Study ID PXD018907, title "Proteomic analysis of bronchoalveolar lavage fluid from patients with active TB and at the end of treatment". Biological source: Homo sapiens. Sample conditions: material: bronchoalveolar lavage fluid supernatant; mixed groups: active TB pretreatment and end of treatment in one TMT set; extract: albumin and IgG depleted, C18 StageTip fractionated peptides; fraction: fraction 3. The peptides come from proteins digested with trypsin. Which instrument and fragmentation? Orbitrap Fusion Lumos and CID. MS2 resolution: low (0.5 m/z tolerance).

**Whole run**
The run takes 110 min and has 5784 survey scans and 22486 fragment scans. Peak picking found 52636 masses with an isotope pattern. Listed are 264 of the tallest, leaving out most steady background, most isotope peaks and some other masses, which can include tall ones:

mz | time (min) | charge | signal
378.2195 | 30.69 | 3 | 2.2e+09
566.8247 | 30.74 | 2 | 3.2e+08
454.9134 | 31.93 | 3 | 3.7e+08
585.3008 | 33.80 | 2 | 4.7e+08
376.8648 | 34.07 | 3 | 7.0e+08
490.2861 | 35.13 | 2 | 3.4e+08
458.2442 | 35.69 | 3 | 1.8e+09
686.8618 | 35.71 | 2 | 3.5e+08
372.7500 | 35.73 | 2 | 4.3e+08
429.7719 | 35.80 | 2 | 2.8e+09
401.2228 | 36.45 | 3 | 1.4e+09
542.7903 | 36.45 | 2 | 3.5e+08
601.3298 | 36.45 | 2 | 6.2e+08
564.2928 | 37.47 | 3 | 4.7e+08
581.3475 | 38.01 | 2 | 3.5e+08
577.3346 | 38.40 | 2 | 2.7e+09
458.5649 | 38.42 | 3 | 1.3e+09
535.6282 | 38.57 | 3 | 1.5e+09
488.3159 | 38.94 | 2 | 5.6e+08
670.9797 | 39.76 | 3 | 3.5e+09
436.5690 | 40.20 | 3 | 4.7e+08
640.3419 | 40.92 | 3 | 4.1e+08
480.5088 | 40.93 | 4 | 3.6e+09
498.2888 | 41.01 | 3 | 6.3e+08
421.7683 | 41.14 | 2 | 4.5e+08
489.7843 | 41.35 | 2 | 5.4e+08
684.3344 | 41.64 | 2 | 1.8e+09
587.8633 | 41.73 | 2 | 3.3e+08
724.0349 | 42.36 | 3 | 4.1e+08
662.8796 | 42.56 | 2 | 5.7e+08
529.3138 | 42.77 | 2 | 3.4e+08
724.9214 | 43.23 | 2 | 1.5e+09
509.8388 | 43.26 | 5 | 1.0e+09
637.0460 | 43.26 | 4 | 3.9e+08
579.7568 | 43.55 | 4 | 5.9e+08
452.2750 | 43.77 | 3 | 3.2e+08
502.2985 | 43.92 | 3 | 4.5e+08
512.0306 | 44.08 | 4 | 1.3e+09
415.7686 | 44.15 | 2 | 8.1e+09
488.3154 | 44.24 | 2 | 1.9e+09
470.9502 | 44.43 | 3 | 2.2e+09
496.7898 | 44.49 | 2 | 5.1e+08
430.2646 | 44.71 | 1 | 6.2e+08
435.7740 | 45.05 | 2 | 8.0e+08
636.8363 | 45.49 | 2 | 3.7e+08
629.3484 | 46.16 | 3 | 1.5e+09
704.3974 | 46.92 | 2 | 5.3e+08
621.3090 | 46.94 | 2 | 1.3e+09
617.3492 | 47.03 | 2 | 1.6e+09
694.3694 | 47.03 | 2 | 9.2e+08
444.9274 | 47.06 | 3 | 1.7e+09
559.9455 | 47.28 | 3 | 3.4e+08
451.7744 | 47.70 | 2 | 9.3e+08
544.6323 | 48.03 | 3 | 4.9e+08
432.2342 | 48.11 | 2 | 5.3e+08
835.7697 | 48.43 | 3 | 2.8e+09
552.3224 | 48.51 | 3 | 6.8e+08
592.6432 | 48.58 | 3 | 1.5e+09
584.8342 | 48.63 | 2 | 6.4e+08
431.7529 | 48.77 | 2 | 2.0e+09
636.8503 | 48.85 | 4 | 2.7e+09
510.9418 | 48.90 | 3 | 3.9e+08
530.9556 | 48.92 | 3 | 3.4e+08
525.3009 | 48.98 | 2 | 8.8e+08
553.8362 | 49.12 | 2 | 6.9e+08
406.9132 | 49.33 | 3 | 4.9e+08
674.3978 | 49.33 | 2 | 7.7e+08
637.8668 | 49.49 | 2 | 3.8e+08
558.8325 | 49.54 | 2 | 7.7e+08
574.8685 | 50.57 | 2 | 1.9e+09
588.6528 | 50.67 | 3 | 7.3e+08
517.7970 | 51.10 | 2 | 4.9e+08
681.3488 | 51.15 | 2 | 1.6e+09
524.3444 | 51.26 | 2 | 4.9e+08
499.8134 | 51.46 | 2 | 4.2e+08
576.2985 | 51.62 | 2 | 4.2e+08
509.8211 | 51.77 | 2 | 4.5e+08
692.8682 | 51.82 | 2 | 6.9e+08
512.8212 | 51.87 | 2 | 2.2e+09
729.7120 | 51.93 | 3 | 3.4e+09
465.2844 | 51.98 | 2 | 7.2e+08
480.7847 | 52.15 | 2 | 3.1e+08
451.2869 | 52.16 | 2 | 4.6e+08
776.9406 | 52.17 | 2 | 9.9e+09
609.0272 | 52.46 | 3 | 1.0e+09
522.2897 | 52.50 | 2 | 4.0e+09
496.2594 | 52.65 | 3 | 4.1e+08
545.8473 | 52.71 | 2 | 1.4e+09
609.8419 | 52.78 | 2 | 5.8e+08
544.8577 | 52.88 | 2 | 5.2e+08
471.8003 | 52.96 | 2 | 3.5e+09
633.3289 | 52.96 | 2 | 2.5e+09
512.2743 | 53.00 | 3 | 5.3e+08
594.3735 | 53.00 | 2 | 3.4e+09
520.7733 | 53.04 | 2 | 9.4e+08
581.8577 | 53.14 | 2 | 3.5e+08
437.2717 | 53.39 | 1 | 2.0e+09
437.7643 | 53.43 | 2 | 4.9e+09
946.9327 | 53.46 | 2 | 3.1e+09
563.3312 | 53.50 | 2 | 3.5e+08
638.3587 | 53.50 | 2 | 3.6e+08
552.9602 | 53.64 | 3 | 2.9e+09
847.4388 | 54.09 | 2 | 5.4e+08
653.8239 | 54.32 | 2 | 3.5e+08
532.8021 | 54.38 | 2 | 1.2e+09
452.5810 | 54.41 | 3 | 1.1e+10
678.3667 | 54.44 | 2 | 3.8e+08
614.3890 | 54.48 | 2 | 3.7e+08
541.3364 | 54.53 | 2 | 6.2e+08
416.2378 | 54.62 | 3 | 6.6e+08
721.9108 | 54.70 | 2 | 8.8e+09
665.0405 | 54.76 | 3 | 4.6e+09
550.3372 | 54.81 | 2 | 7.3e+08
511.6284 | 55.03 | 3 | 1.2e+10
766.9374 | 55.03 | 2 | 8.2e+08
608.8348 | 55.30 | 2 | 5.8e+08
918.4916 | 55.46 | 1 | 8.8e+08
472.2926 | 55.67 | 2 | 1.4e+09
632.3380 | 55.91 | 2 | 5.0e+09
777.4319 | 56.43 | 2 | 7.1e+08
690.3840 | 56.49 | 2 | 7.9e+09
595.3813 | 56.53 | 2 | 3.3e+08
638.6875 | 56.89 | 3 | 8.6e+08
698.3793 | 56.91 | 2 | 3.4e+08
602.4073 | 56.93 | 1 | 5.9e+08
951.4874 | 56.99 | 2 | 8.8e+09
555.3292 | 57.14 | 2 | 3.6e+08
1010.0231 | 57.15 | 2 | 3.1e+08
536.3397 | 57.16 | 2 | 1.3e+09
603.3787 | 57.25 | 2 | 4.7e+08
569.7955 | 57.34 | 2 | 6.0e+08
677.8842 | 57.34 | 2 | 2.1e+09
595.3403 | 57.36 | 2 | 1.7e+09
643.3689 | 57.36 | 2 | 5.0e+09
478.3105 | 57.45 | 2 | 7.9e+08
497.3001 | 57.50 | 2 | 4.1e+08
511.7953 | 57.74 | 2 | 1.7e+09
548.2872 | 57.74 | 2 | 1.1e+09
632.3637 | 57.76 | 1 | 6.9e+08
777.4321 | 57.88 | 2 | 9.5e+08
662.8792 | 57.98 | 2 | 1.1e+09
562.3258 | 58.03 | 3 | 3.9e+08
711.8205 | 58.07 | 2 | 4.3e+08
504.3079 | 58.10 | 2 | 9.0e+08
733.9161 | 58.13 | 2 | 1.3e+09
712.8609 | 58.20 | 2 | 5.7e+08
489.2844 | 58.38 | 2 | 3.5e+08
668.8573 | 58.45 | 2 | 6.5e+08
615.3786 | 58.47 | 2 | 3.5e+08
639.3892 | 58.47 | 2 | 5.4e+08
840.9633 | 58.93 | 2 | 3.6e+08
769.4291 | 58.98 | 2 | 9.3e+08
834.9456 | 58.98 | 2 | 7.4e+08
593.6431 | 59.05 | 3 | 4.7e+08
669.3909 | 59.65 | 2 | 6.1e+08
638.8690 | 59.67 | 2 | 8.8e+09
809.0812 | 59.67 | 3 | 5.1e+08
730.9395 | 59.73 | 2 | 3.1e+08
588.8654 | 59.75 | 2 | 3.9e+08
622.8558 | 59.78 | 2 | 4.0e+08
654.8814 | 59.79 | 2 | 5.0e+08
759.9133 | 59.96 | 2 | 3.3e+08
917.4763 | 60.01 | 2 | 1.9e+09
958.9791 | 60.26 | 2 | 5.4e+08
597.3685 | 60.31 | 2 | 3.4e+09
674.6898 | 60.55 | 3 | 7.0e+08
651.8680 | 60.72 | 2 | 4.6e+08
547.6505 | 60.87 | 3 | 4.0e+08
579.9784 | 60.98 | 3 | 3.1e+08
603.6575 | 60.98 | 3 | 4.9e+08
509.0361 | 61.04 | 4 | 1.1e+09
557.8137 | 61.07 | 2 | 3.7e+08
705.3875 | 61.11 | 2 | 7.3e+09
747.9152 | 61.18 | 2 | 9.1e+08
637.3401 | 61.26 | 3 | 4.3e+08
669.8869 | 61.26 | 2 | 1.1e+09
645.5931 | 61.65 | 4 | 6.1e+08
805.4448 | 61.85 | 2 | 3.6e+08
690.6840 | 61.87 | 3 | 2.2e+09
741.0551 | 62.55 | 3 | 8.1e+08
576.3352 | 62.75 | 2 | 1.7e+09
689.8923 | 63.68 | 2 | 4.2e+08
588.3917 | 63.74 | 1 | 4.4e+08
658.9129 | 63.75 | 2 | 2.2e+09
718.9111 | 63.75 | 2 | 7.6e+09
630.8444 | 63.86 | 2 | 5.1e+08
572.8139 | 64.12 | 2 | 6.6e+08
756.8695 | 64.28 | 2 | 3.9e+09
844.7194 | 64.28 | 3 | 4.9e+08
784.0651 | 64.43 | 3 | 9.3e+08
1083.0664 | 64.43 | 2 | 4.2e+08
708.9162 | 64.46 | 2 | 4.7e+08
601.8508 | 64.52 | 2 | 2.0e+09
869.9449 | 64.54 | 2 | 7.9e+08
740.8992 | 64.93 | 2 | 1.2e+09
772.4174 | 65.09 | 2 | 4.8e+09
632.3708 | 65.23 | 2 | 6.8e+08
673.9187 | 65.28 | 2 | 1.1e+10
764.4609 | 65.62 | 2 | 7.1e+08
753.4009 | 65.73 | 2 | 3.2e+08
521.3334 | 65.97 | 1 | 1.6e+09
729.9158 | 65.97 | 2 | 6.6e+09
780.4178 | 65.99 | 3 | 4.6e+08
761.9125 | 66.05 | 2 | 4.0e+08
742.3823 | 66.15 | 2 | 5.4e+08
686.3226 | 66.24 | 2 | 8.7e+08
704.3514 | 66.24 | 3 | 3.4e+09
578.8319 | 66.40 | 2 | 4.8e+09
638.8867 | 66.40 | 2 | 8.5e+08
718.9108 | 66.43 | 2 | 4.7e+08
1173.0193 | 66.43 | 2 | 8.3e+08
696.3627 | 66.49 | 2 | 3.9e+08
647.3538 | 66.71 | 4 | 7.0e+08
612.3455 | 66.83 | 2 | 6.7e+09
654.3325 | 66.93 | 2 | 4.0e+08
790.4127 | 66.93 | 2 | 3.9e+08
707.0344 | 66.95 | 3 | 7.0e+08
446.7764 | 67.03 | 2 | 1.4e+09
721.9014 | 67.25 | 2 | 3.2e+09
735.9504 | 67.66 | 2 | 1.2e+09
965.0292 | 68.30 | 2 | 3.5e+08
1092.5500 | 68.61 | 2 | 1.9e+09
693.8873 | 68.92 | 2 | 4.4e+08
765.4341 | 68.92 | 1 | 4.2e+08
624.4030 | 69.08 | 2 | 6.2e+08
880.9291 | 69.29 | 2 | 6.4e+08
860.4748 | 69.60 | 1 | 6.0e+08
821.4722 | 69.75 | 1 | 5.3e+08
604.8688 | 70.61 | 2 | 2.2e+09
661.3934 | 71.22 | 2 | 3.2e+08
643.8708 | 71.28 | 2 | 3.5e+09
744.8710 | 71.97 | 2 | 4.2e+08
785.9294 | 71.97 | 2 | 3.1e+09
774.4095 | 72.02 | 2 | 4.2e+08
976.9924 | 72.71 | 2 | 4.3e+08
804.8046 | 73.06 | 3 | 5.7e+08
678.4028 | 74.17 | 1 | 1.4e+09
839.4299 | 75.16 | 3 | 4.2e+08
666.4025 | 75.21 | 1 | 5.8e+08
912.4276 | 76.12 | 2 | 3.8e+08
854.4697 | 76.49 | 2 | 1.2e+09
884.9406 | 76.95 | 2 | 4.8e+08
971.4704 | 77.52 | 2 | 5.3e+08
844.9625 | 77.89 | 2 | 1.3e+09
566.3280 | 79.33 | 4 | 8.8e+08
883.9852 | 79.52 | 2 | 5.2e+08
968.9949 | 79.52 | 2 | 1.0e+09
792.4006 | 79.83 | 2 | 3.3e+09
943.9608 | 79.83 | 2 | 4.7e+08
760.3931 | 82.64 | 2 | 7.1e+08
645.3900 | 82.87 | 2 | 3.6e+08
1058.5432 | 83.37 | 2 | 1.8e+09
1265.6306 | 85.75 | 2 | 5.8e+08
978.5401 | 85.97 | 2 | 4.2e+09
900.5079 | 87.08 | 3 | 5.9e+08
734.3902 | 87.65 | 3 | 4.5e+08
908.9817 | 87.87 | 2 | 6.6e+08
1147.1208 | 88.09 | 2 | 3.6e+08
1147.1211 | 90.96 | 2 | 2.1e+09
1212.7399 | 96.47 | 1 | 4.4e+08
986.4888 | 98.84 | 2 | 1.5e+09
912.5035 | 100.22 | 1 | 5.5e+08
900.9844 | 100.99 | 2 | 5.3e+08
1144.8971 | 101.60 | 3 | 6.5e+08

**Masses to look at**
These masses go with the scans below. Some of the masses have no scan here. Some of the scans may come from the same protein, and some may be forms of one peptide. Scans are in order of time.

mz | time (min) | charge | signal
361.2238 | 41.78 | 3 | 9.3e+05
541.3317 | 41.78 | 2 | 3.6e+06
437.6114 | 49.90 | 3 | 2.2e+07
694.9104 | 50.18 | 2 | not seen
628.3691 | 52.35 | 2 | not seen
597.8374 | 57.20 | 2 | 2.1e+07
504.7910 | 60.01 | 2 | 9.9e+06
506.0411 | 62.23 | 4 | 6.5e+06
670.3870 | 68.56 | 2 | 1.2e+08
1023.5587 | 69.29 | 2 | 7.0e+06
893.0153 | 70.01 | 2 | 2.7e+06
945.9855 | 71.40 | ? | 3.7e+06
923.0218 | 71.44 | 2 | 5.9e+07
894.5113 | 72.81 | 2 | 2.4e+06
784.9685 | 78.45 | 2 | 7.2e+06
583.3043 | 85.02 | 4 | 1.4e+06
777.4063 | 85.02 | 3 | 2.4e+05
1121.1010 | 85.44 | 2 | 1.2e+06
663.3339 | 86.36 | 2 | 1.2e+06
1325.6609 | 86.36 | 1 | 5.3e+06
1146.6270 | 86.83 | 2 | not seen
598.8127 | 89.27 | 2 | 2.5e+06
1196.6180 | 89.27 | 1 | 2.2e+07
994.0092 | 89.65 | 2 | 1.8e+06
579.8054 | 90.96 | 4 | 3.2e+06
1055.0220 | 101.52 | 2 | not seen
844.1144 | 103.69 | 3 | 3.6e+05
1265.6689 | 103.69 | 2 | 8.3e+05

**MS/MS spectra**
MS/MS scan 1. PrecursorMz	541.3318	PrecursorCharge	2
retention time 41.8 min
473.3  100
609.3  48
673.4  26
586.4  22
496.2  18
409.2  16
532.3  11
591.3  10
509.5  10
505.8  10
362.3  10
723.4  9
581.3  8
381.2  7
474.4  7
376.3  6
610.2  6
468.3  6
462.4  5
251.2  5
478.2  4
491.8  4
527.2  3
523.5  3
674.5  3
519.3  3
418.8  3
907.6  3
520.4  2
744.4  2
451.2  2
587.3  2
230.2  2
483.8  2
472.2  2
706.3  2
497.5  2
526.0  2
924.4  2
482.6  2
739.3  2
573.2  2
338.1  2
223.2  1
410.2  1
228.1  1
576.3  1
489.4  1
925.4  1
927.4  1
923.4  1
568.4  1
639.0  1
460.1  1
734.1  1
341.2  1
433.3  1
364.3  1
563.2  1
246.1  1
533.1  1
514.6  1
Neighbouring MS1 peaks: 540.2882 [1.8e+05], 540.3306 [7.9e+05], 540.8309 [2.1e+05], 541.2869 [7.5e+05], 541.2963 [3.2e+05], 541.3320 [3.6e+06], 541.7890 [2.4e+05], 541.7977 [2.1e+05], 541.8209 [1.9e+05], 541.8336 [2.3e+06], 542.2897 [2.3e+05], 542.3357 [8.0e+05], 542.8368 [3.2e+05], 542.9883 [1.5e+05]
Interpreted peaks:
y1+ +K[+229.1629]: 376.3
y2+ +P: 473.3
y3+ +L: 586.4
y4+ +H: 723.4
y4++: 362.3
y5++ +L: 418.8
y6++ +S: 462.4
b5+: 496.2
b6+ +L: 609.3
b5-H2O+: 478.2
b6-H2O+: 591.3
a5+: 468.3
a6+: 581.3
precursor-H2O++: 532.3
y2+ iso1: 474.4
y3+ iso1: 587.3
b6+ iso1: 610.2
Assignment: SASLHLPK[+229.1629] 0.99
From: Alpha-1-antitrypsin (SERPINA1, P01009)

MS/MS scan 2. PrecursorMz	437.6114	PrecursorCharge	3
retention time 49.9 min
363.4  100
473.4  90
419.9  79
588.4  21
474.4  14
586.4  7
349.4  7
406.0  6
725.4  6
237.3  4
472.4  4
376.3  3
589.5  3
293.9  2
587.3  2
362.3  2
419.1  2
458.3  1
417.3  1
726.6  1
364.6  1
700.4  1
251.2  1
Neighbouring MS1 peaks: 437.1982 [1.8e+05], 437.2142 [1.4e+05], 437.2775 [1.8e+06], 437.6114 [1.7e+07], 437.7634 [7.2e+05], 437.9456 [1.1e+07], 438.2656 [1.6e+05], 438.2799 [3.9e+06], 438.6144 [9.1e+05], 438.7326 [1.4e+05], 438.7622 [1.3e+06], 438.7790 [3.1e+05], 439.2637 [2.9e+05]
Against scan 1, the neutral mass is about 229.16 Da heavier. Recurring here: that scan's y1+, y2+ and y3+. Shifted by that mass: scan 1's b5+ to 725.4.
Interpreted peaks:
y1+ +K[+229.1629]: 376.3
y2+ +P: 473.4
y2++: 237.3
y3+ +L: 586.4
y3++: 293.9
b4+: 588.4
b5+ +H: 725.4
b5++: 363.4
b6++ +L: 419.9
y2+ iso1: 474.4
y3+ iso1: 587.3
b4+ iso1: 589.5
b5+ iso1: 726.6
Assignment: [+229.1629]-SASLHLPK[+229.1629] 0.99
From: Alpha-1-antitrypsin (SERPINA1, P01009)

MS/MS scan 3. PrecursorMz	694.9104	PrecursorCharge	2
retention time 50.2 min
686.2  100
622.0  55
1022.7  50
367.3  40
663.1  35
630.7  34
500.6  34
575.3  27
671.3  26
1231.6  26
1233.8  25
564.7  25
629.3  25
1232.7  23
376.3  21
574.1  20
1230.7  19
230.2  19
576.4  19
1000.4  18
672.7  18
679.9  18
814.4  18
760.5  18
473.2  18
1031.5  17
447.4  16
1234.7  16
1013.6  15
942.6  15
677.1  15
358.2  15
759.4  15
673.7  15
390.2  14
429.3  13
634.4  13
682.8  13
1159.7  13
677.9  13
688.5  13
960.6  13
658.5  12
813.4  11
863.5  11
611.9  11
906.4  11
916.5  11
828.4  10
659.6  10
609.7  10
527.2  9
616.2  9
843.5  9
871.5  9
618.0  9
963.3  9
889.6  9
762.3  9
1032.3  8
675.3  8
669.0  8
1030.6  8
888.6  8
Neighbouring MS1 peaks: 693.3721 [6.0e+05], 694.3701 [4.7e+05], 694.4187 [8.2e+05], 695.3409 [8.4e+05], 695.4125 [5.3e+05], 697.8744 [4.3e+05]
Interpreted peaks:
y1+ +K[+229.1629]: 376.3
y2+ +A: 447.4
y4+ +GA: 575.3
y5+ +L: 688.5
y6+ +A: 759.4
y7+ +E: 888.6
y9+ +AA: 1030.6
b6+: 814.4
b7+ +G: 871.5
b8+ +A: 942.6
b9+ +A: 1013.6
y1-H2O+: 358.2
y2-H2O+: 429.3
a3+: 473.2
precursor-H2O++: 686.2
Assignment: [+229.1629]-EAAEALGAAK[+229.1629] 0.99
From: Alkaline phosphatase, placental type (ALPP, P05187)

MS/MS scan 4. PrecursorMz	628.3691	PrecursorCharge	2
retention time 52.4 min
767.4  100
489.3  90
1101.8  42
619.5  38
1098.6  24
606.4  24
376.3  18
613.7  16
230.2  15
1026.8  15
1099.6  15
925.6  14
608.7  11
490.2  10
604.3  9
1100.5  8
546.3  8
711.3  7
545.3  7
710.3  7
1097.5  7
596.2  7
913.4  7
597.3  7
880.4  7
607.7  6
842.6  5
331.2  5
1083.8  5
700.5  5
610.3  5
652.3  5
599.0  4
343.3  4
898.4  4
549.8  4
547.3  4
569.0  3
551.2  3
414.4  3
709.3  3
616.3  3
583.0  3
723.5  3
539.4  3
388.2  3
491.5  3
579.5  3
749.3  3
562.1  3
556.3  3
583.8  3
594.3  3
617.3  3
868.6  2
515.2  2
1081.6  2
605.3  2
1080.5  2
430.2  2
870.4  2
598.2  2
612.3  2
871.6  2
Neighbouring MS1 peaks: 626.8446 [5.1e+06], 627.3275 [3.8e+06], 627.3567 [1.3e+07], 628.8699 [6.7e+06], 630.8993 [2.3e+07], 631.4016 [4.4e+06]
Interpreted peaks:
y1+ +K[+229.1629]: 376.3
y3+ +DL: 604.3
y4+ +Y: 767.4
y5+ +T: 868.6
y6+ +G: 925.6
b1+ +[+229.1629]-T: 331.2
b2+ +G: 388.2
b4+ +TY: 652.3
b6+ +DL: 880.4
y2+ or b3+: 489.3
precursor-H2O++: 619.5
y3+ iso1: 605.3
Assignment: [+229.1629]-TGTYDLK[+229.1629] 0.98
From: Alpha-1-antitrypsin (SERPINA1, P01009)

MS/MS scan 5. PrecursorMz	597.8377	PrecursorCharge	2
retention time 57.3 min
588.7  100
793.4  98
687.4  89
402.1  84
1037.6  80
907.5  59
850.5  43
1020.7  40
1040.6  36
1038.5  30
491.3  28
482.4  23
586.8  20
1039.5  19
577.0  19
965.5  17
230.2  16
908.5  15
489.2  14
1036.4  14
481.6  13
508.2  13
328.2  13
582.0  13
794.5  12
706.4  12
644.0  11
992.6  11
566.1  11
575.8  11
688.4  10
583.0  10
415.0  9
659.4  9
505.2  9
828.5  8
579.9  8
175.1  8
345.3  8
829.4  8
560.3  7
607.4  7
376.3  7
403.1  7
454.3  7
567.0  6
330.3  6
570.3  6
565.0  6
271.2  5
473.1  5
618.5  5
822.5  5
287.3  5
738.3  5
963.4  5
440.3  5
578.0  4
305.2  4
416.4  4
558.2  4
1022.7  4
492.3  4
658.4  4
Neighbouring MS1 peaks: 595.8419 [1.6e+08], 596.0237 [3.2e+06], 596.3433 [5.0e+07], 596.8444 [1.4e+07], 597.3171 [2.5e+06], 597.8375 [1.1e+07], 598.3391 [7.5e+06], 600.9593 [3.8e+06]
Interpreted peaks:
y1+ +R: 175.1
y3+ +GL: 345.3
y4+ +Y: 508.2
y5+ +V: 607.4
y6+ +V: 706.4
y7+ +S: 793.4
b1+ +[+229.1629]-G: 287.3
b2+ +D: 402.1
b3+ +S: 489.2
b5+ +VV: 687.4
b6+ +Y: 850.5
b7+ +G: 907.5
b8+ +L: 1020.7
y2-NH3+: 271.2
y3-NH3+: 328.2
y4-NH3+: 491.3
b4-H2O+: 570.3
a4+: 560.3
a5+: 659.4
a6+: 822.5
a8+: 992.6
precursor-H2O++: 588.7
b2+ iso1: 403.1
y4-NH3+ iso1: 492.3
b5+ iso1: 688.4
y7+ iso1: 794.5
Assignment: [+229.1629]-GDSVVYGLR 0.99
From: Osteopontin (SPP1, P10451)

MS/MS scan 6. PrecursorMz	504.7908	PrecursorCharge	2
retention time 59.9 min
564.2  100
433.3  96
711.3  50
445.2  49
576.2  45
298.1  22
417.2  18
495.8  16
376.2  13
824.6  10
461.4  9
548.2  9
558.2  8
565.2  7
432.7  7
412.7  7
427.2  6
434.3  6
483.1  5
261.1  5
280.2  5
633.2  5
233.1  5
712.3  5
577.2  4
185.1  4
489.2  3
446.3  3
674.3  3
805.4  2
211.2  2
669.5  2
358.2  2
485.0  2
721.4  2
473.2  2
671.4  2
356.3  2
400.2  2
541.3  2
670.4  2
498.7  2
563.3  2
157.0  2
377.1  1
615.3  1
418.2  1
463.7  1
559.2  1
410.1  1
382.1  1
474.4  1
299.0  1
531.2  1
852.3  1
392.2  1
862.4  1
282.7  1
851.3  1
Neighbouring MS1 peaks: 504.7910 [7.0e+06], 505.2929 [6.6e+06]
Interpreted peaks:
y1+ +K[+229.1629]: 376.2
y2+ +G: 433.3
y3+ +M: 564.2
y4+ +F: 711.3
y5+ +L: 824.6
y5++: 412.7
y6++ +P: 461.4
b2+ +SP: 185.1
b3+ +L: 298.1
b4+ +F: 445.2
b5+ +M: 576.2
b6+ +G: 633.2
b3-H2O+: 280.2
b4-H2O+: 427.2
b5-H2O+: 558.2
a4+: 417.2
a5+: 548.2
precursor-H2O++: 495.8
y1+ iso1: 377.1
y2+ iso1: 434.3
b4+ iso1: 446.3
b5-H2O+ iso1: 559.2
y3+ iso1: 565.2
b5+ iso1: 577.2
y4+ iso1: 712.3
Assignment: SPLFMGK[+229.1629] 0.99
From: Alpha-1-antitrypsin (SERPINA1, P01009)

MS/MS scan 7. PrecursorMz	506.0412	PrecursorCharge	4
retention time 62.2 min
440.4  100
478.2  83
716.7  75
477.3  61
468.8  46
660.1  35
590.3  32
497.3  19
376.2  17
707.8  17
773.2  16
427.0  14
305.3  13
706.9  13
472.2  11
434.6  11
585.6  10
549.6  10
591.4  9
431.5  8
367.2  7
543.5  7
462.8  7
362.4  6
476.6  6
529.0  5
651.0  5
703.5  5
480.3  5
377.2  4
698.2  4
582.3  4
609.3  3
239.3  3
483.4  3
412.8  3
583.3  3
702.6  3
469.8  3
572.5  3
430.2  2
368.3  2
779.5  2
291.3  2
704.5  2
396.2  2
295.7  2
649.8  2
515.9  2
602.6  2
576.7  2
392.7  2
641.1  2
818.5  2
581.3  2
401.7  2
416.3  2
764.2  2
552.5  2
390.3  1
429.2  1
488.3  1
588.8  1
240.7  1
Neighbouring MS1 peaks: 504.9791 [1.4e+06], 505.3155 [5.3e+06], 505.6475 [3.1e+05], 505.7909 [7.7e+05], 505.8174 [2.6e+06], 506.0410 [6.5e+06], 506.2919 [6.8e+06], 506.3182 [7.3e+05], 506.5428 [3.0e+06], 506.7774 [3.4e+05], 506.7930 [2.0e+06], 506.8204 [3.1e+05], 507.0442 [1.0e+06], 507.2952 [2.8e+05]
Interpreted peaks:
y1+ +K[+229.1629]: 376.2
y2+ +T: 477.3
y3+ +I: 590.3
y4+ +I: 703.5
y7++ +THD: 529.0
y8++ +L: 585.6
y9++ +E: 649.8
y10++ +N: 706.9
b1+ +[+229.1629]-H: 367.2
b2+ +L: 480.3
b3+ +E: 609.3
b3++: 305.3
b5++ +NE: 427.0
b6++ +L: 483.4
b9++ +THD: 660.1
b9+++: 440.4
b10++ +I: 716.7
b11++ +I: 773.2
b12+++ +T: 549.6
y6++ or b10+++: 478.2
b10-H2O++ or b10-NH3++: 707.8
b1+ iso1: 368.3
y1+ iso1: 377.2
y3+ iso1: 591.4
y4+ iso1: 704.5
Assignment: [+229.1629]-HLENELTHDIITK[+229.1629] 0.99
From: Alpha-1-antitrypsin (SERPINA1, P01009)

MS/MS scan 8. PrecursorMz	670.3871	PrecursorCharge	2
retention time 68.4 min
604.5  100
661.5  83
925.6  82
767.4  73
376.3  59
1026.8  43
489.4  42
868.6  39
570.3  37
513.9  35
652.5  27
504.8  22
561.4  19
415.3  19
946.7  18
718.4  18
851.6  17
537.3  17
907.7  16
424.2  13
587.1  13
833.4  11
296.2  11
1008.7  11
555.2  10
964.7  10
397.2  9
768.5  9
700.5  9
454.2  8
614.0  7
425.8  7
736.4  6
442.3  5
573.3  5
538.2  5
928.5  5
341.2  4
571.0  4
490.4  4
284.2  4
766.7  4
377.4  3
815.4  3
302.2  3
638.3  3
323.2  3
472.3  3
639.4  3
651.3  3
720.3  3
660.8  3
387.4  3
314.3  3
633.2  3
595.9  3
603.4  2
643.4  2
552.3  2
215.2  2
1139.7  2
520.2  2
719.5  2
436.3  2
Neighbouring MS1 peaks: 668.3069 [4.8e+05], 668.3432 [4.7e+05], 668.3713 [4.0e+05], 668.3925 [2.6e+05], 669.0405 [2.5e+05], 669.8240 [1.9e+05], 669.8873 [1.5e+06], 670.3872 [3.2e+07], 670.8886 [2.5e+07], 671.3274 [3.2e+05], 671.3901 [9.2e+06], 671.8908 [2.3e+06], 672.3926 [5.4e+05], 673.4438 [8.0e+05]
Relative to scan 4, the neutral mass is about 84.04 Da heavier. Shared peaks include scan 4's y1+, y3+, y4+, y5+ and y6+. Shifted by that mass: scan 4's b1+ to 415.3 (b4+ here), b2+ to 472.3 (b5+ here), b4+ to 736.4 (b7+ here), b6+ to 964.7 (b9+ here).
Interpreted peaks:
y1+ +K[+229.1629]: 376.3
y2+ +L: 489.4
y3+ +D: 604.5
y4+ +Y: 767.4
y5+ +T: 868.6
y6+ +G: 925.6
y7+ +T: 1026.8
y7++: 513.9
y8+ +I: 1139.7
y8++: 570.3
y9++ +S: 614.0
b3+ +LSI: 314.3
b4+ +T: 415.3
b5+ +G: 472.3
b6+ +T: 573.3
b7+ +Y: 736.4
b8+ +D: 851.6
b9+ +L: 964.7
y6-H2O+: 907.7
y7-H2O+: 1008.7
y7-H2O++: 504.8
y8-H2O++: 561.4
b3-H2O+: 296.2
b4-H2O+: 397.2
b6-H2O+: 555.2
b7-H2O+: 718.4
b8-H2O+: 833.4
b9-H2O+: 946.7
a4+: 387.4
precursor-H2O++: 661.5
y1+ iso1: 377.4
y2+ iso1: 490.4
b7-H2O+ iso1: 719.5
y4+ iso1: 768.5
Assignment: LSITGTYDLK[+229.1629] 0.99
From: Alpha-1-antitrypsin (SERPINA1, P01009)

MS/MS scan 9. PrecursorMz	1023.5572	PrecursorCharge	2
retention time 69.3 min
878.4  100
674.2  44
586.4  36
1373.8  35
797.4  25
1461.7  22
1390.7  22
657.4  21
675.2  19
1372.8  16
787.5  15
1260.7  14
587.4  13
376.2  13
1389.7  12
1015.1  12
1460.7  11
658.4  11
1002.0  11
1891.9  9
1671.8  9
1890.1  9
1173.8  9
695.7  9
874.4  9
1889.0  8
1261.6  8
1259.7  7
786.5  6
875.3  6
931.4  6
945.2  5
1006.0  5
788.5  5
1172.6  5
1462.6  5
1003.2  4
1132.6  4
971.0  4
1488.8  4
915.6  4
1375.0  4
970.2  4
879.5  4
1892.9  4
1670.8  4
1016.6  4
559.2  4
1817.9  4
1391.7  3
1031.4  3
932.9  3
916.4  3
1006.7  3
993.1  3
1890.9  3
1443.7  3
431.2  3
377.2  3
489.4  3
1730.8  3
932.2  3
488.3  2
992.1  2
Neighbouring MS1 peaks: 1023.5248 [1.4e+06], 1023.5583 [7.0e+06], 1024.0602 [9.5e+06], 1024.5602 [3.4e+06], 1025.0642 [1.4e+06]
Interpreted peaks:
y1+ +K[+229.1629]: 376.2
y2+ +L: 489.4
y3+ +P: 586.4
y4+ +A: 657.4
y5+ +E: 786.5
y6+ +E: 915.6
y7+ +T: 1016.6
y9+ +GV: 1172.6
y10+ +S: 1259.7
y11+ +L: 1372.8
b2+ +[+229.1629]-SN: 431.2
b3+ +G: 488.3
b4+ +A: 559.2
b5+ +D: 674.2
b6+ +L: 787.5
b7+ +S: 874.4
b8+ +G: 931.4
b11+ +VTE: 1260.7
b12+ +E: 1389.7
b13+ +A: 1460.7
b15+ +PL: 1670.8
b13-NH3+: 1443.7
y1+ iso1: 377.2
y3+ iso1: 587.4
y4+ iso1: 658.4
b5+ iso1: 675.2
b6+ iso1: 788.5
b7+ iso1: 875.3
b8+ iso1: 932.2
b11+ iso1: 1261.6
Assignment: [+229.1629]-SNGADLSGVTEEAPLK[+229.1629] 0.99
From: Alpha-1-antitrypsin (SERPINA1, P01009)

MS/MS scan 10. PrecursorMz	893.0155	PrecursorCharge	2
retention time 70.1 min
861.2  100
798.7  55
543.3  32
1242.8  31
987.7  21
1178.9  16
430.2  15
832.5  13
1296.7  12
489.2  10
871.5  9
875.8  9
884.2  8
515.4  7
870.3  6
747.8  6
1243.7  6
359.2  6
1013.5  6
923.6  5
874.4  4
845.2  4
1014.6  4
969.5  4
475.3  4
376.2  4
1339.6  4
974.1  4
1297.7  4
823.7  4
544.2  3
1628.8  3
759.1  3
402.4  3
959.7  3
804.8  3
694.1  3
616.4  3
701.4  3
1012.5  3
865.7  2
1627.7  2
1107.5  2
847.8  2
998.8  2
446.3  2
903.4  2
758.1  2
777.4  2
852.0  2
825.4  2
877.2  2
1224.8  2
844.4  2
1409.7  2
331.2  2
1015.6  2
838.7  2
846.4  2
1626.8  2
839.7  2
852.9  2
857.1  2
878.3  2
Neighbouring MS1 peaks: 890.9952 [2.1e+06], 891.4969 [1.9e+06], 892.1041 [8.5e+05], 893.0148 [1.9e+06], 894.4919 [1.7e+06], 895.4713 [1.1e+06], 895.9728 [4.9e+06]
Interpreted peaks:
y1+ +K[+229.1629]: 376.2
y2+ +V: 475.3
y4+ +PE: 701.4
y5+ +P: 798.7
y7+ +SI: 998.8
y9+ +PM[+15.9949]: 1242.8
b2+ +[+229.1629]-EA: 430.2
b3+ +I: 543.3
b6+ +PM[+15.9949]S: 874.4
b7+ +I: 987.7
y9-H2O+: 1224.8
b7-H2O+: 969.5
a1+: 331.2
a2+: 402.4
a3+: 515.4
precursor-H2O++: 884.2
b3+ iso1: 544.2
y9+ iso1: 1243.7
Assignment: [+229.1629]-EAIPM[+15.9949]SIPPEVK[+229.1629] 0.98
From: Alpha-1-antitrypsin (SERPINA1, P01009)

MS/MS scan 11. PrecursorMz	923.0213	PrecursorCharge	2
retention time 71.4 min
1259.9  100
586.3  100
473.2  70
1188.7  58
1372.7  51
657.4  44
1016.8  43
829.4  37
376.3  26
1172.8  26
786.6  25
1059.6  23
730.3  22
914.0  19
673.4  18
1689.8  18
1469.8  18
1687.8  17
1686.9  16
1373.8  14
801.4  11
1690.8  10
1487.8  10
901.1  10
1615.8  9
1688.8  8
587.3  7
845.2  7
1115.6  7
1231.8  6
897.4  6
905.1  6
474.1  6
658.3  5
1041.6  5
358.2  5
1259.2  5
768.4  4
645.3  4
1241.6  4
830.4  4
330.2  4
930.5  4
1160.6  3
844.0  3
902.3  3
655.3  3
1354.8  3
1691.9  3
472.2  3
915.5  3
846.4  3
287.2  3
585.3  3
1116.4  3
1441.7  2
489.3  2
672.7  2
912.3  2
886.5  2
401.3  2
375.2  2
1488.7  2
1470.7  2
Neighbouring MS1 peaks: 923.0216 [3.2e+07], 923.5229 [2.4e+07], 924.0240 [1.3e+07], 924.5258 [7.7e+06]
Compared with scan 9, this peptide measures about 201.07 Da lighter. Shared peaks include that scan's y2+, y4+, y5+, y6+, y7+, y9+, y10+ and y11+. Shifted by that mass: scan 9's b3+ to 287.2 (b1+ here), b5+ to 473.2 (b3+ here), b7+ to 673.4 (b5+ here), b8+ to 730.3 (b6+ here), b11+ to 1059.6 (b9+ here).
Interpreted peaks:
y1+ +K[+229.1629]: 376.3
y2+ +L: 489.3
y4+ +AP: 657.4
y5+ +E: 786.6
y6+ +E: 915.5
y7+ +T: 1016.8
y8+ +V: 1115.6
y9+ +G: 1172.8
y10+ +S: 1259.9
y11+ +L: 1372.7
y12+ +D: 1487.8
b1+ +[+229.1629]-G: 287.2
b3+ +AD: 473.2
b5+ +LS: 673.4
b6+ +G: 730.3
b7+ +V: 829.4
b8+ +T: 930.5
b9+ +E: 1059.6
b10+ +E: 1188.7
b13+ +APL: 1469.8
y5-H2O+: 768.4
y6-H2O+: 897.4
y11-H2O+: 1354.8
b5-H2O+: 655.3
b9-H2O+: 1041.6
a2+: 330.2
a5+: 645.3
a7+: 801.4
a10+: 1160.6
a13+: 1441.7
y3+ or b4+: 586.3
precursor-H2O++: 914.0
b3+ iso1: 474.1
y4+ iso1: 658.3
b7+ iso1: 830.4
y8+ iso1: 1116.4
y11+ iso1: 1373.8
y12+ iso1: 1488.7
Assignment: [+229.1629]-GADLSGVTEEAPLK[+229.1629] 0.99
From: Alpha-1-antitrypsin (SERPINA1, P01009)

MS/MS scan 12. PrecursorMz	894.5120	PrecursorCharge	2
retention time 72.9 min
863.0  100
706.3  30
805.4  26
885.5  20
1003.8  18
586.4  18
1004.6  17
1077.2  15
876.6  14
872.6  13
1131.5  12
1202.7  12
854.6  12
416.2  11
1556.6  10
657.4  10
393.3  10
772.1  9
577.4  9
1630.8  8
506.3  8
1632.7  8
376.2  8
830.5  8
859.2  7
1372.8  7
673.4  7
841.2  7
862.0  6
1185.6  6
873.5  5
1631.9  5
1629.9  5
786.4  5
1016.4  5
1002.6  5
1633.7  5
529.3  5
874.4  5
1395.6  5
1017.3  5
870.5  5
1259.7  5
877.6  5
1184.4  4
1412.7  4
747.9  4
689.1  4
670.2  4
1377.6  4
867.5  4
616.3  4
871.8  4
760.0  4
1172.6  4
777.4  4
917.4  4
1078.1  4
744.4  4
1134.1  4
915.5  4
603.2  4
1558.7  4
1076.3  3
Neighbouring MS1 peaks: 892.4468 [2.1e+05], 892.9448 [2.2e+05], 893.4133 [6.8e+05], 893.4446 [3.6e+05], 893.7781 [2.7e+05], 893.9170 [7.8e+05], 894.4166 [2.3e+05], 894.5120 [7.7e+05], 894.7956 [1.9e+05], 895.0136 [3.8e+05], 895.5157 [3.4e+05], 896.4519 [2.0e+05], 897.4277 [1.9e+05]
Against scan 11, the neutral mass is about 57.02 Da lighter. Recurring here: that scan's y1+, y4+, y5+, y6+, y9+, y10+ and y11+. Shifted by that mass: scan 11's b3+ to 416.2 (b2+ here), b5+ to 616.3 (b4+ here), b6+ to 673.4 (b5+ here), b8+ to 873.5 (b7+ here), b9+ to 1002.6 (b8+ here).
Interpreted peaks:
y1+ +K[+229.1629]: 376.2
y3+ +PL: 586.4
y4+ +A: 657.4
y5+ +E: 786.4
y6+ +E: 915.5
y9+ +GVT: 1172.6
y10+ +S: 1259.7
y11+ +L: 1372.8
b2+ +[+229.1629]-AD: 416.2
b3+ +L: 529.3
b4+ +S: 616.3
b5+ +G: 673.4
b7+ +VT: 873.5
b8+ +E: 1002.6
b9+ +E: 1131.5
b10+ +A: 1202.7
b12+ +PL: 1412.7
b10-NH3+: 1185.6
precursor-H2O++: 885.5
Assignment: [+229.1629]-ADLSGVTEEAPLK[+229.1629] 0.99
From: Alpha-1-antitrypsin (SERPINA1, P01009)

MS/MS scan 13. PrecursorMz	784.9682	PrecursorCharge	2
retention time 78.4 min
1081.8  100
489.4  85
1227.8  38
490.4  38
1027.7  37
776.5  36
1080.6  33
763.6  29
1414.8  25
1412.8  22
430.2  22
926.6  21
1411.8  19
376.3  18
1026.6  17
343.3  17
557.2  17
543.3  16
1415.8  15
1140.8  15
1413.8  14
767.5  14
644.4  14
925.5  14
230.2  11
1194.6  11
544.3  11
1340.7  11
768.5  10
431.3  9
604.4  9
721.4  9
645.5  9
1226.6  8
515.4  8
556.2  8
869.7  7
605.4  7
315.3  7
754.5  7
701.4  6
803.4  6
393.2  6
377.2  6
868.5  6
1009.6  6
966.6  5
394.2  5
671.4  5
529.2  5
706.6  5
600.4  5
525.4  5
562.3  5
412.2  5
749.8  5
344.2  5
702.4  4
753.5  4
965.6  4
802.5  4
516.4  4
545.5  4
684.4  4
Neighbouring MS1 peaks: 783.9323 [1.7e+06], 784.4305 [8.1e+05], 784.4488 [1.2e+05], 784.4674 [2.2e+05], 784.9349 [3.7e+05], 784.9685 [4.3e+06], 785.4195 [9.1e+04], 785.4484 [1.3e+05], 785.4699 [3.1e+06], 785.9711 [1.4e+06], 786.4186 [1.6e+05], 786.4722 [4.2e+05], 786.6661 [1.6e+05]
Relative to scan 8, the neutral mass is about 229.16 Da heavier. The peaks in common include scan 8's y1+, y2+, y3+, y4+, y5+, y6+ and y7+. Shifted by that mass: that scan's b3+ to 543.3, b4+ to 644.4, b5+ to 701.4, b6+ to 802.5, b7+ to 965.6.
Interpreted peaks:
y1+ +K[+229.1629]: 376.3
y2+ +L: 489.4
y3+ +D: 604.4
y4+ +Y: 767.5
y5+ +T: 868.5
y6+ +G: 925.5
y7+ +T: 1026.6
y9+ +SI: 1226.6
b1+ +[+229.1629]-L: 343.3
b2+ +S: 430.2
b3+ +I: 543.3
b4+ +T: 644.4
b5+ +G: 701.4
b6+ +T: 802.5
b7+ +Y: 965.6
b8+ +D: 1080.6
y7-NH3+: 1009.6
b2-H2O+: 412.2
b3-H2O+: 525.4
b5-NH3+: 684.4
a1+: 315.3
a3+: 515.4
y1+ iso1: 377.2
y2+ iso1: 490.4
Assignment: [+229.1629]-LSITGTYDLK[+229.1629] 0.99
From: Alpha-1-antitrypsin (SERPINA1, P01009)

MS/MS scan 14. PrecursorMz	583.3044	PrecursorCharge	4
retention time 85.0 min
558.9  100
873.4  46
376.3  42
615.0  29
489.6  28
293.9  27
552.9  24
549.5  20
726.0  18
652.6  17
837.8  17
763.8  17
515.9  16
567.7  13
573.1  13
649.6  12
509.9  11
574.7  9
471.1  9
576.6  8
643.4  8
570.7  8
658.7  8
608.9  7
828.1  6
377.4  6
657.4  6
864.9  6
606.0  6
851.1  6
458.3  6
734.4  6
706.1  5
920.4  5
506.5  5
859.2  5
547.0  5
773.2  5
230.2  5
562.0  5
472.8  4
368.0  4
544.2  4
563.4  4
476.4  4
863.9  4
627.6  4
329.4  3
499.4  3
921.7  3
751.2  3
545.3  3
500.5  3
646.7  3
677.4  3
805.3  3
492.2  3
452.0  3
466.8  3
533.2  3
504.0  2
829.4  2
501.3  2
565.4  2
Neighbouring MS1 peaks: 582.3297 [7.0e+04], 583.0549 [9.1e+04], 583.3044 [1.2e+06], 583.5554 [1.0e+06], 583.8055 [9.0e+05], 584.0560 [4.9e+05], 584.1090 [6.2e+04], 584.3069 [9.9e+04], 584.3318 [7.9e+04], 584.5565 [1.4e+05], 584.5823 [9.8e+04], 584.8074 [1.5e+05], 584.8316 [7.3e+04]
Relative to scan 9, the neutral mass is about 284.09 Da heavier. The peaks in common include that scan's y1+, y2+ and y4+.
Interpreted peaks:
y1+ +K[+229.1629]: 376.3
y2+ +L: 489.6
y3++ +P: 293.9
y4+ +A: 657.4
y9++: 606.0
y10++ +S: 649.6
b2+ +[+229.1629]-VF: 476.4
b3+ +S: 563.4
b4+ +N: 677.4
b5+ +G: 734.4
b6+ +A: 805.3
b7+ +D: 920.4
b14++: 837.8
b15++ +A: 873.4
b2-H2O+: 458.3
y12++ or b13-H2O++: 763.8
y1+ iso1: 377.4
Assignment: [+229.1629]-VFSNGADLSGVTEEAPLK[+229.1629] with a calcium ion in place of two protons (+37.947 Da); the site is not settled 0.90
From: Alpha-1-antitrypsin (SERPINA1, P01009)

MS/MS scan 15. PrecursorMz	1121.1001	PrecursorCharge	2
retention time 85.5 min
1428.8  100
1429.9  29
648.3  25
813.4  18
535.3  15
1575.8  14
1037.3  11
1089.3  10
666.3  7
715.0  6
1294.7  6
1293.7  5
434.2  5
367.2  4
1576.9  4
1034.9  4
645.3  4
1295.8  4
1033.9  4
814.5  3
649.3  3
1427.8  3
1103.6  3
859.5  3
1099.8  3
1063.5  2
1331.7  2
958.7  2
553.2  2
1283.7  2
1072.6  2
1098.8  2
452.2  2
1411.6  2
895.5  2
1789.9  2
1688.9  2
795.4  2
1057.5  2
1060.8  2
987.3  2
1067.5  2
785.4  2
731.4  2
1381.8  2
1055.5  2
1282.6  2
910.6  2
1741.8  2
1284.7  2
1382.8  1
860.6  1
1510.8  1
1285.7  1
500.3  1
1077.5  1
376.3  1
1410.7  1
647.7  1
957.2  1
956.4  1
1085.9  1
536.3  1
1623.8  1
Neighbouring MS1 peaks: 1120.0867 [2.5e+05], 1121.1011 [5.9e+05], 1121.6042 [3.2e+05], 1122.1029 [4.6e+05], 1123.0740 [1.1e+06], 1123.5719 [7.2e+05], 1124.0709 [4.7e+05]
Interpreted peaks:
y4+: 500.3
y11+: 1283.7
b6+: 859.5
b7+ +V: 958.7
b8+ +N: 1072.6
b6+ iso1: 860.6
Assignment: [+229.1629]-ASTELQVNIVN[+0.9840]LNDEVPR 0.35; or [+229.1629]-ASTELQVNIVNLN[+0.9840]DEVPR 0.30; or [+229.1629]-ASTELQVN[+0.9840]IVNLNDEVPR 0.10
The peaks do not settle the modification site.
From: Cadherin-related family member 3 (CDHR3, Q6ZTQ4), if the peptide is right

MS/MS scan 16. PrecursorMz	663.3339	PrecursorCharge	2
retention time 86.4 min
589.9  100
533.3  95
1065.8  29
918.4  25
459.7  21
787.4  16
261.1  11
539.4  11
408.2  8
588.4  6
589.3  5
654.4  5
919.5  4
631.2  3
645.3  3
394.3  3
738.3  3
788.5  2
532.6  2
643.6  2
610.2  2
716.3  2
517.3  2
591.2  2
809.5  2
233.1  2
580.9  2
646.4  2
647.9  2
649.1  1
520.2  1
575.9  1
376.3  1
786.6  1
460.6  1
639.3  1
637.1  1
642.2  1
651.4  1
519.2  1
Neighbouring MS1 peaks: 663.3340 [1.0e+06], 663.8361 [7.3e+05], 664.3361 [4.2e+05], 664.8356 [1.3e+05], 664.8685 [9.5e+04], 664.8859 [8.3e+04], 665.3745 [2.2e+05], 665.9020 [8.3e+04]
Interpreted peaks:
y2+ +LE: 261.1
y3+ +F: 408.2
y4+ +M: 539.4
y5+ +A: 610.2
y7+ +AG: 738.3
b4+: 588.4
b7+ +AGA: 787.4
b8+ +M: 918.4
b9+ +F: 1065.8
a5+: 631.2
precursor-H2O++: 654.4
b7+ iso1: 788.5
b8+ iso1: 919.5
Assignment: [+229.1629]-GTEAAGAMFLE 0.99
From: Alpha-1-antitrypsin (SERPINA1, P01009)

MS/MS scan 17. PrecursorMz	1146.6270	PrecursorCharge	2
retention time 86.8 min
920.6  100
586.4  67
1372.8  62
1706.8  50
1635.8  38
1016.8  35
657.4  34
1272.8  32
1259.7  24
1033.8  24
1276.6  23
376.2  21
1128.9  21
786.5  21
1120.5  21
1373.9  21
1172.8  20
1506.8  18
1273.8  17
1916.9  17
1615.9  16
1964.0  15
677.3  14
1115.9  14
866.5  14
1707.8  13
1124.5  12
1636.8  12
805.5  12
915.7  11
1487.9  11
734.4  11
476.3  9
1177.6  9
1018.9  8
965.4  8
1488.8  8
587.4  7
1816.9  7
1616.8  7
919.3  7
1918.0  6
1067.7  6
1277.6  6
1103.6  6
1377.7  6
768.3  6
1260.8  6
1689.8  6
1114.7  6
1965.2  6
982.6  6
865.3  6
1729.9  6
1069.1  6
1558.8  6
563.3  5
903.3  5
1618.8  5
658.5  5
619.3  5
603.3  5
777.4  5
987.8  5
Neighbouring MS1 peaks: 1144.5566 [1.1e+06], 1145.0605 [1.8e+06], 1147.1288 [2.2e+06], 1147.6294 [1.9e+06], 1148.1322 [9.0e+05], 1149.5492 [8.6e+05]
Against scan 14, the neutral mass is about 37.95 Da lighter. Recurring here: that scan's b2+, b3+, b4+, b5+, b6+, b7+, y1+ and y4+.
Interpreted peaks:
y1+ +K[+229.1629]: 376.2
y3+ +PL: 586.4
y4+ +A: 657.4
y5+ +E: 786.5
y6+ +E: 915.7
y7+ +T: 1016.8
y9+ +GV: 1172.8
y10+ +S: 1259.7
y11+ +L: 1372.8
y12+ +D: 1487.9
y13+ +A: 1558.8
y14+ +G: 1615.9
y15+ +N: 1729.9
y15++: 865.3
y16+ +S: 1816.9
y17+ +F: 1964.0
y17++: 982.6
b2+ +[+229.1629]-VF: 476.3
b3+ +S: 563.3
b4+ +N: 677.3
b5+ +G: 734.4
b6+ +A: 805.5
b7+ +D: 920.6
b9+ +LS: 1120.5
b10+ +G: 1177.6
b11+ +V: 1276.6
b12+ +T: 1377.7
b13+ +E: 1506.8
b14+ +E: 1635.8
b15+ +A: 1706.8
b17+ +PL: 1916.9
b7-NH3+: 903.3
b9-NH3+: 1103.6
b14-NH3+: 1618.8
b15-NH3+: 1689.8
a6+: 777.4
y3+ iso1: 587.4
y4+ iso1: 658.5
y10+ iso1: 1260.8
b11+ iso1: 1277.6
y11+ iso1: 1373.9
y14+ iso1: 1616.8
b14+ iso1: 1636.8
b15+ iso1: 1707.8
b17+ iso1: 1918.0
Assignment: [+229.1629]-VFSNGADLSGVTEEAPLK[+229.1629] 0.99
From: Alpha-1-antitrypsin (SERPINA1, P01009)

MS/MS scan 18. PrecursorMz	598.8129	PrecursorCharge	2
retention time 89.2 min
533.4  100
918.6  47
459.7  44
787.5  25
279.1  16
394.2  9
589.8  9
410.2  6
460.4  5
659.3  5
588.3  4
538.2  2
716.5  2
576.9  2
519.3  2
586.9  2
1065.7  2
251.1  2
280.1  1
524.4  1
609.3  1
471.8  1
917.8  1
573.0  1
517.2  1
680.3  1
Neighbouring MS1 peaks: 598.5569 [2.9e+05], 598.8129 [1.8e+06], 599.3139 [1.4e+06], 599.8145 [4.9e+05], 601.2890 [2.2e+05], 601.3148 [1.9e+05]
Compared with scan 16, the neutral mass is about 129.04 Da lighter. Recurring here: that scan's b4+, b7+ and b8+. Shifted by that mass: that scan's y3+ to 279.1 (y2+ here), y4+ to 410.2 (y3+ here).
Interpreted peaks:
y2+ +FL: 279.1
y3+ +M: 410.2
y5+ +GA: 538.2
b4+: 588.3
b5+ +A: 659.3
b6+ +G: 716.5
b7+ +A: 787.5
b8+ +M: 918.6
precursor-H2O++: 589.8
Assignment: [+229.1629]-GTEAAGAMFL 0.99
From: Alpha-1-antitrypsin (SERPINA1, P01009)

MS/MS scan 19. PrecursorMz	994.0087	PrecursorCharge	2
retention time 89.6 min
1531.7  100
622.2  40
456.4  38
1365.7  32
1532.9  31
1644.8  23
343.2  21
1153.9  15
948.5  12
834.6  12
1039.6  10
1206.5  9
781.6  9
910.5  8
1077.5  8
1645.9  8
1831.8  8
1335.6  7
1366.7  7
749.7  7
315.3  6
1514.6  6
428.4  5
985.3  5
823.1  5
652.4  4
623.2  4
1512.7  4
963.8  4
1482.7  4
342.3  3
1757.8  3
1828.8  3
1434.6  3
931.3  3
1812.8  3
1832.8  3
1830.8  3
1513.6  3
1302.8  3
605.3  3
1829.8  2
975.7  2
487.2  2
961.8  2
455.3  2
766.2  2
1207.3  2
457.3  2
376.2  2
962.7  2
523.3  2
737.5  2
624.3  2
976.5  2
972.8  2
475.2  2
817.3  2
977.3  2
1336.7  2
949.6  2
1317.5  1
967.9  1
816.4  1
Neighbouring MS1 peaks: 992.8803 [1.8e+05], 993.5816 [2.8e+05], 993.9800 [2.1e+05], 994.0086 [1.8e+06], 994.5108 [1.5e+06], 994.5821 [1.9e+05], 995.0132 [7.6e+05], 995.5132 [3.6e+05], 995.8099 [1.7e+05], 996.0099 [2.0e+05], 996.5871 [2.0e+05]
Interpreted peaks:
y3+ +WNR: 475.2
y4+ +F: 622.2
y5+ +D: 737.5
y6+ +P: 834.6
y7+ +N: 948.5
y8+ +E: 1077.5
y9+ +E: 1206.5
y10+ +E: 1335.6
y11+ +V: 1434.6
y12+ +P: 1531.7
y13+ +I: 1644.8
y13++: 823.1
b1+ +[+229.1629]-I: 343.2
b2+ +I: 456.4
b4+ +PV: 652.4
b5+ +E: 781.6
b6+ +E: 910.5
b7+ +E: 1039.6
b10+ +NPD: 1365.7
b11+ +F: 1512.7
b13+ +WN: 1812.8
y4-NH3+: 605.3
y6-H2O+: 816.4
y6-NH3+: 817.3
y10-H2O+: 1317.5
y12-NH3+: 1514.6
a1+: 315.3
a2+: 428.4
y4+ iso1: 623.2
y7+ iso1: 949.6
y9+ iso1: 1207.3
y10+ iso1: 1336.7
b10+ iso1: 1366.7
y12+ iso1: 1532.9
y13+ iso1: 1645.9
Assignment: [+229.1629]-IIPVEEENPDFWNR 0.99
From: Alkaline phosphatase, placental type (ALPP, P05187) (or a close relative)

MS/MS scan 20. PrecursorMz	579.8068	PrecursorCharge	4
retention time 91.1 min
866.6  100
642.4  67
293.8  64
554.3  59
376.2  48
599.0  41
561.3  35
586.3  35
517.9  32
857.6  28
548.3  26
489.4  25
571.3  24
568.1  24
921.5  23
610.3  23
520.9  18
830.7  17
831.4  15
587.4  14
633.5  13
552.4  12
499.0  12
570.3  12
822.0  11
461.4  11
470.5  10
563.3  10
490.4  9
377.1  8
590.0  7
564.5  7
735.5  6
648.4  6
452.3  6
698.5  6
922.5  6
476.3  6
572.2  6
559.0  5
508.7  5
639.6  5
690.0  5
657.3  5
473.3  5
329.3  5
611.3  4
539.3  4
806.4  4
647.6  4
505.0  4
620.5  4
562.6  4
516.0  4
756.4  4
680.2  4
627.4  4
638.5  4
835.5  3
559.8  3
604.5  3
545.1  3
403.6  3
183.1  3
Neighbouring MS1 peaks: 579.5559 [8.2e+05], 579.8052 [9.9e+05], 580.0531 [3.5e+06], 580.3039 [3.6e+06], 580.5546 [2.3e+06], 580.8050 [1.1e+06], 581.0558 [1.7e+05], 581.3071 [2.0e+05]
Relative to scan 17, this peptide measures about 23.96 Da heavier. Recurring here: scan 17's b2+, b3+, y1+, y3+ and y4+.
Interpreted peaks:
y1+ +K[+229.1629]: 376.2
y2+ +L: 489.4
y3+ +P: 586.3
y3++: 293.8
y4+ +A: 657.3
y6++ +E[+23.9581]E: 470.5
y7++ +T: 520.9
y8++ +V: 570.3
y9++ +G: 599.0
y10++ +S: 642.4
y12++ +DL: 756.4
b2+ +[+229.1629]-VF: 476.3
b3+ +S: 563.3
b14++: 830.7
y10-H2O++: 633.5
y1+ iso1: 377.1
y2+ iso1: 490.4
y3+ iso1: 587.4
Assignment: [+229.1629]-VFSNGADLSGVTEEAPLK[+229.1629] with an aluminium ion in place of three protons (+23.958 Da); the site is not settled 0.90
From: Alpha-1-antitrypsin (SERPINA1, P01009)

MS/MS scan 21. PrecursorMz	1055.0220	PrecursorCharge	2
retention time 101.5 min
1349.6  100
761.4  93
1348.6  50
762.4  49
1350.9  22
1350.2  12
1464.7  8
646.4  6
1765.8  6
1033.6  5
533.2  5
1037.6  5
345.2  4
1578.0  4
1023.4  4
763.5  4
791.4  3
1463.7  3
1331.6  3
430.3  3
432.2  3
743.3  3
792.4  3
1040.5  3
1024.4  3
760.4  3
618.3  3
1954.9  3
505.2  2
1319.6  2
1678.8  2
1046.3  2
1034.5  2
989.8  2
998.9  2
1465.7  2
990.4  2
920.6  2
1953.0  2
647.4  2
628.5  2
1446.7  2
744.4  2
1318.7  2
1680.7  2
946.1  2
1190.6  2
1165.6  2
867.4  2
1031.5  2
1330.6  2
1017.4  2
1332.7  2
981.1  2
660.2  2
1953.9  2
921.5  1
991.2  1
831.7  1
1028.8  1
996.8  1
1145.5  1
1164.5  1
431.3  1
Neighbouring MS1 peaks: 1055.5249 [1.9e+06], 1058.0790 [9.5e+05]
Interpreted peaks:
y4+: 430.3
y7+ +MTE: 791.4
y8+ +E: 920.6
y12+: 1348.6
y13+ +D: 1463.7
b1+ +[+229.1629]-D: 345.2
b2+ +S: 432.2
b3+ +T: 533.2
b4+ +L: 646.4
b5+ +D: 761.4
b10+: 1318.7
y12-H2O+: 1330.6
y12-NH3+: 1331.6
b5-H2O+: 743.3
b8-H2O+: 1040.5
a3+: 505.2
a4+: 618.3
b4+ iso1: 647.4
b5+ iso1: 762.4
y8+ iso1: 921.5
y12-NH3+ iso1: 1332.7
Assignment: [+229.1629]-DSTLDPSLMEMTEAALR 0.99
From: Alkaline phosphatase, placental type (ALPP, P05187)

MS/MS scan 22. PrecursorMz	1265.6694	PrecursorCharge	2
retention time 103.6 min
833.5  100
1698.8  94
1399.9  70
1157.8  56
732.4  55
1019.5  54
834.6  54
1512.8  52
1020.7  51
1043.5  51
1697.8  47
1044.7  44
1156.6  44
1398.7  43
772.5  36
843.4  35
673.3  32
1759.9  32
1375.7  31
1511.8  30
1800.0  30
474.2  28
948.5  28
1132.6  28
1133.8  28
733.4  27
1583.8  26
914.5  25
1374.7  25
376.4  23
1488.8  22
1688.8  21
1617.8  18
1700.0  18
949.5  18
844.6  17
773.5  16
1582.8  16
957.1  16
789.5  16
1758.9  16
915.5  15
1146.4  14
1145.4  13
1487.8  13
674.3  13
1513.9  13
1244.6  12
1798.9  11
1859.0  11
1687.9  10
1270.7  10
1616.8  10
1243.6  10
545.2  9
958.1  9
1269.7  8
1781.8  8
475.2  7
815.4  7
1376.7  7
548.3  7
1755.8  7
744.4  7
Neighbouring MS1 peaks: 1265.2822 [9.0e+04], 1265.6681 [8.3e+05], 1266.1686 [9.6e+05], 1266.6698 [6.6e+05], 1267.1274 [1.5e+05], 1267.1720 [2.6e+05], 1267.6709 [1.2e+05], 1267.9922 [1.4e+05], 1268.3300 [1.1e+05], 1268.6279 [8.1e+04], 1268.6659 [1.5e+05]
Interpreted peaks:
y1+ +K[+229.1629]: 376.4
y3+ +GD: 548.3
y5+ +PS: 732.4
y6+ +T: 833.5
y7+ +D: 948.5
y8+ +A: 1019.5
y9+ +I: 1132.6
y11+ +LE: 1374.7
y12+ +I: 1487.8
y13+ +E: 1616.8
y14+ +A: 1687.9
y15+ +A: 1758.9
b2+ +[+229.1629]-ED: 474.2
b3+ +A: 545.2
b4+ +Q: 673.3
b5+ +V: 772.5
b6+ +A: 843.4
b7+ +A: 914.5
b8+ +E: 1043.5
b9+ +I: 1156.6
b10+ +L: 1269.7
b11+ +E: 1398.7
b12+ +I: 1511.8
b13+ +A: 1582.8
b14+ +D: 1697.8
b15+ +T: 1798.9
y10-H2O+: 1243.6
y10-NH3+: 1244.6
b15-NH3+: 1781.8
b2+ iso1: 475.2
b4+ iso1: 674.3
y5+ iso1: 733.4
b5+ iso1: 773.5
y6+ iso1: 834.6
b7+ iso1: 915.5
y7+ iso1: 949.5
Assignment: [+229.1629]-EDAQVAAEILEIADTPSGDK[+229.1629] 0.99
From: Annexin A6 (ANXA6, P08133)

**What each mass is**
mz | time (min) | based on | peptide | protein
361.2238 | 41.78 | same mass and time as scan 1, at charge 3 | SASLHLPK[+229.1629] | SERPINA1
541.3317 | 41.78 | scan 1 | SASLHLPK[+229.1629] | SERPINA1
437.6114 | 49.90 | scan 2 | [+229.1629]-SASLHLPK[+229.1629] | SERPINA1
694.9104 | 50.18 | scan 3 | [+229.1629]-EAAEALGAAK[+229.1629] | ALPP
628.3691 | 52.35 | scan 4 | [+229.1629]-TGTYDLK[+229.1629] | SERPINA1
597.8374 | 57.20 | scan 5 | [+229.1629]-GDSVVYGLR | SPP1
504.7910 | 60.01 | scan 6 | SPLFMGK[+229.1629] | SERPINA1
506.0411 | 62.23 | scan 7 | [+229.1629]-HLENELTHDIITK[+229.1629] | SERPINA1
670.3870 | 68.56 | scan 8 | LSITGTYDLK[+229.1629] | SERPINA1
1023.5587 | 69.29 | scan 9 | [+229.1629]-SNGADLSGVTEEAPLK[+229.1629] | SERPINA1
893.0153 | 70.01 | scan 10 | [+229.1629]-EAIPM[+15.9949]SIPPEVK[+229.1629] | SERPINA1
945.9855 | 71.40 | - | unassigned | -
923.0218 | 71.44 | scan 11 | [+229.1629]-GADLSGVTEEAPLK[+229.1629] | SERPINA1
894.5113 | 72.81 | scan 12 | [+229.1629]-ADLSGVTEEAPLK[+229.1629] | SERPINA1
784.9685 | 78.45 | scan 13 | [+229.1629]-LSITGTYDLK[+229.1629] | SERPINA1
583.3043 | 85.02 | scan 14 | [+229.1629]-VFSNGADLSGVTEEAPLK[+229.1629] with a calcium ion in place of two protons (+37.947 Da) (unlocalised) | SERPINA1
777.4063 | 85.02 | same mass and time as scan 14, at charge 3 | [+229.1629]-VFSNGADLSGVTEEAPLK[+229.1629] with a calcium ion in place of two protons (+37.947 Da) (unlocalised) | SERPINA1
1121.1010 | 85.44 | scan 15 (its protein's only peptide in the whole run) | [+229.1629]-ASTELQVNIVN[+0.9840]LNDEVPR (only a guess) | CDHR3, if the peptide is right (rests on one peptide)
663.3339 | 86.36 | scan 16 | [+229.1629]-GTEAAGAMFLE | SERPINA1
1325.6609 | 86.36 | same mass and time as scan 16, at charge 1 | [+229.1629]-GTEAAGAMFLE | SERPINA1
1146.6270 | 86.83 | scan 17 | [+229.1629]-VFSNGADLSGVTEEAPLK[+229.1629] | SERPINA1
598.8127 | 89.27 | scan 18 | [+229.1629]-GTEAAGAMFL | SERPINA1
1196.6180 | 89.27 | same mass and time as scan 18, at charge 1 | [+229.1629]-GTEAAGAMFL | SERPINA1
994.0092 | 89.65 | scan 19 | [+229.1629]-IIPVEEENPDFWNR | ALPP (or a close relative)
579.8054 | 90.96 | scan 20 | [+229.1629]-VFSNGADLSGVTEEAPLK[+229.1629], carrying an aluminium ion in place of three protons (+23.958 Da) at an undetermined site | SERPINA1
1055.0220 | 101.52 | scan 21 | [+229.1629]-DSTLDPSLMEMTEAALR | ALPP
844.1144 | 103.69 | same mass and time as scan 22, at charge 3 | [+229.1629]-EDAQVAAEILEIADTPSGDK[+229.1629] | ANXA6
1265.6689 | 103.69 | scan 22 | [+229.1629]-EDAQVAAEILEIADTPSGDK[+229.1629] | ANXA6

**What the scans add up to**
- Scans 1, 2, 4, 6, 7, 8, 9, 10, 11, 12, 13, 14, 16, 17, 18 and 20: 12 peptides of Alpha-1-antitrypsin (SERPINA1, P01009). These scans cover residues 286-298, 307-324, 335-352, 368-389 and 405-411 of its 418 residues.
- Scans 3, 19 and 21: 3 peptides of Alkaline phosphatase, placental type (ALPP, P05187). These scans cover residues 23-46 and 303-319 of its 535 residues. 1 of the peptides could also come from a close relative.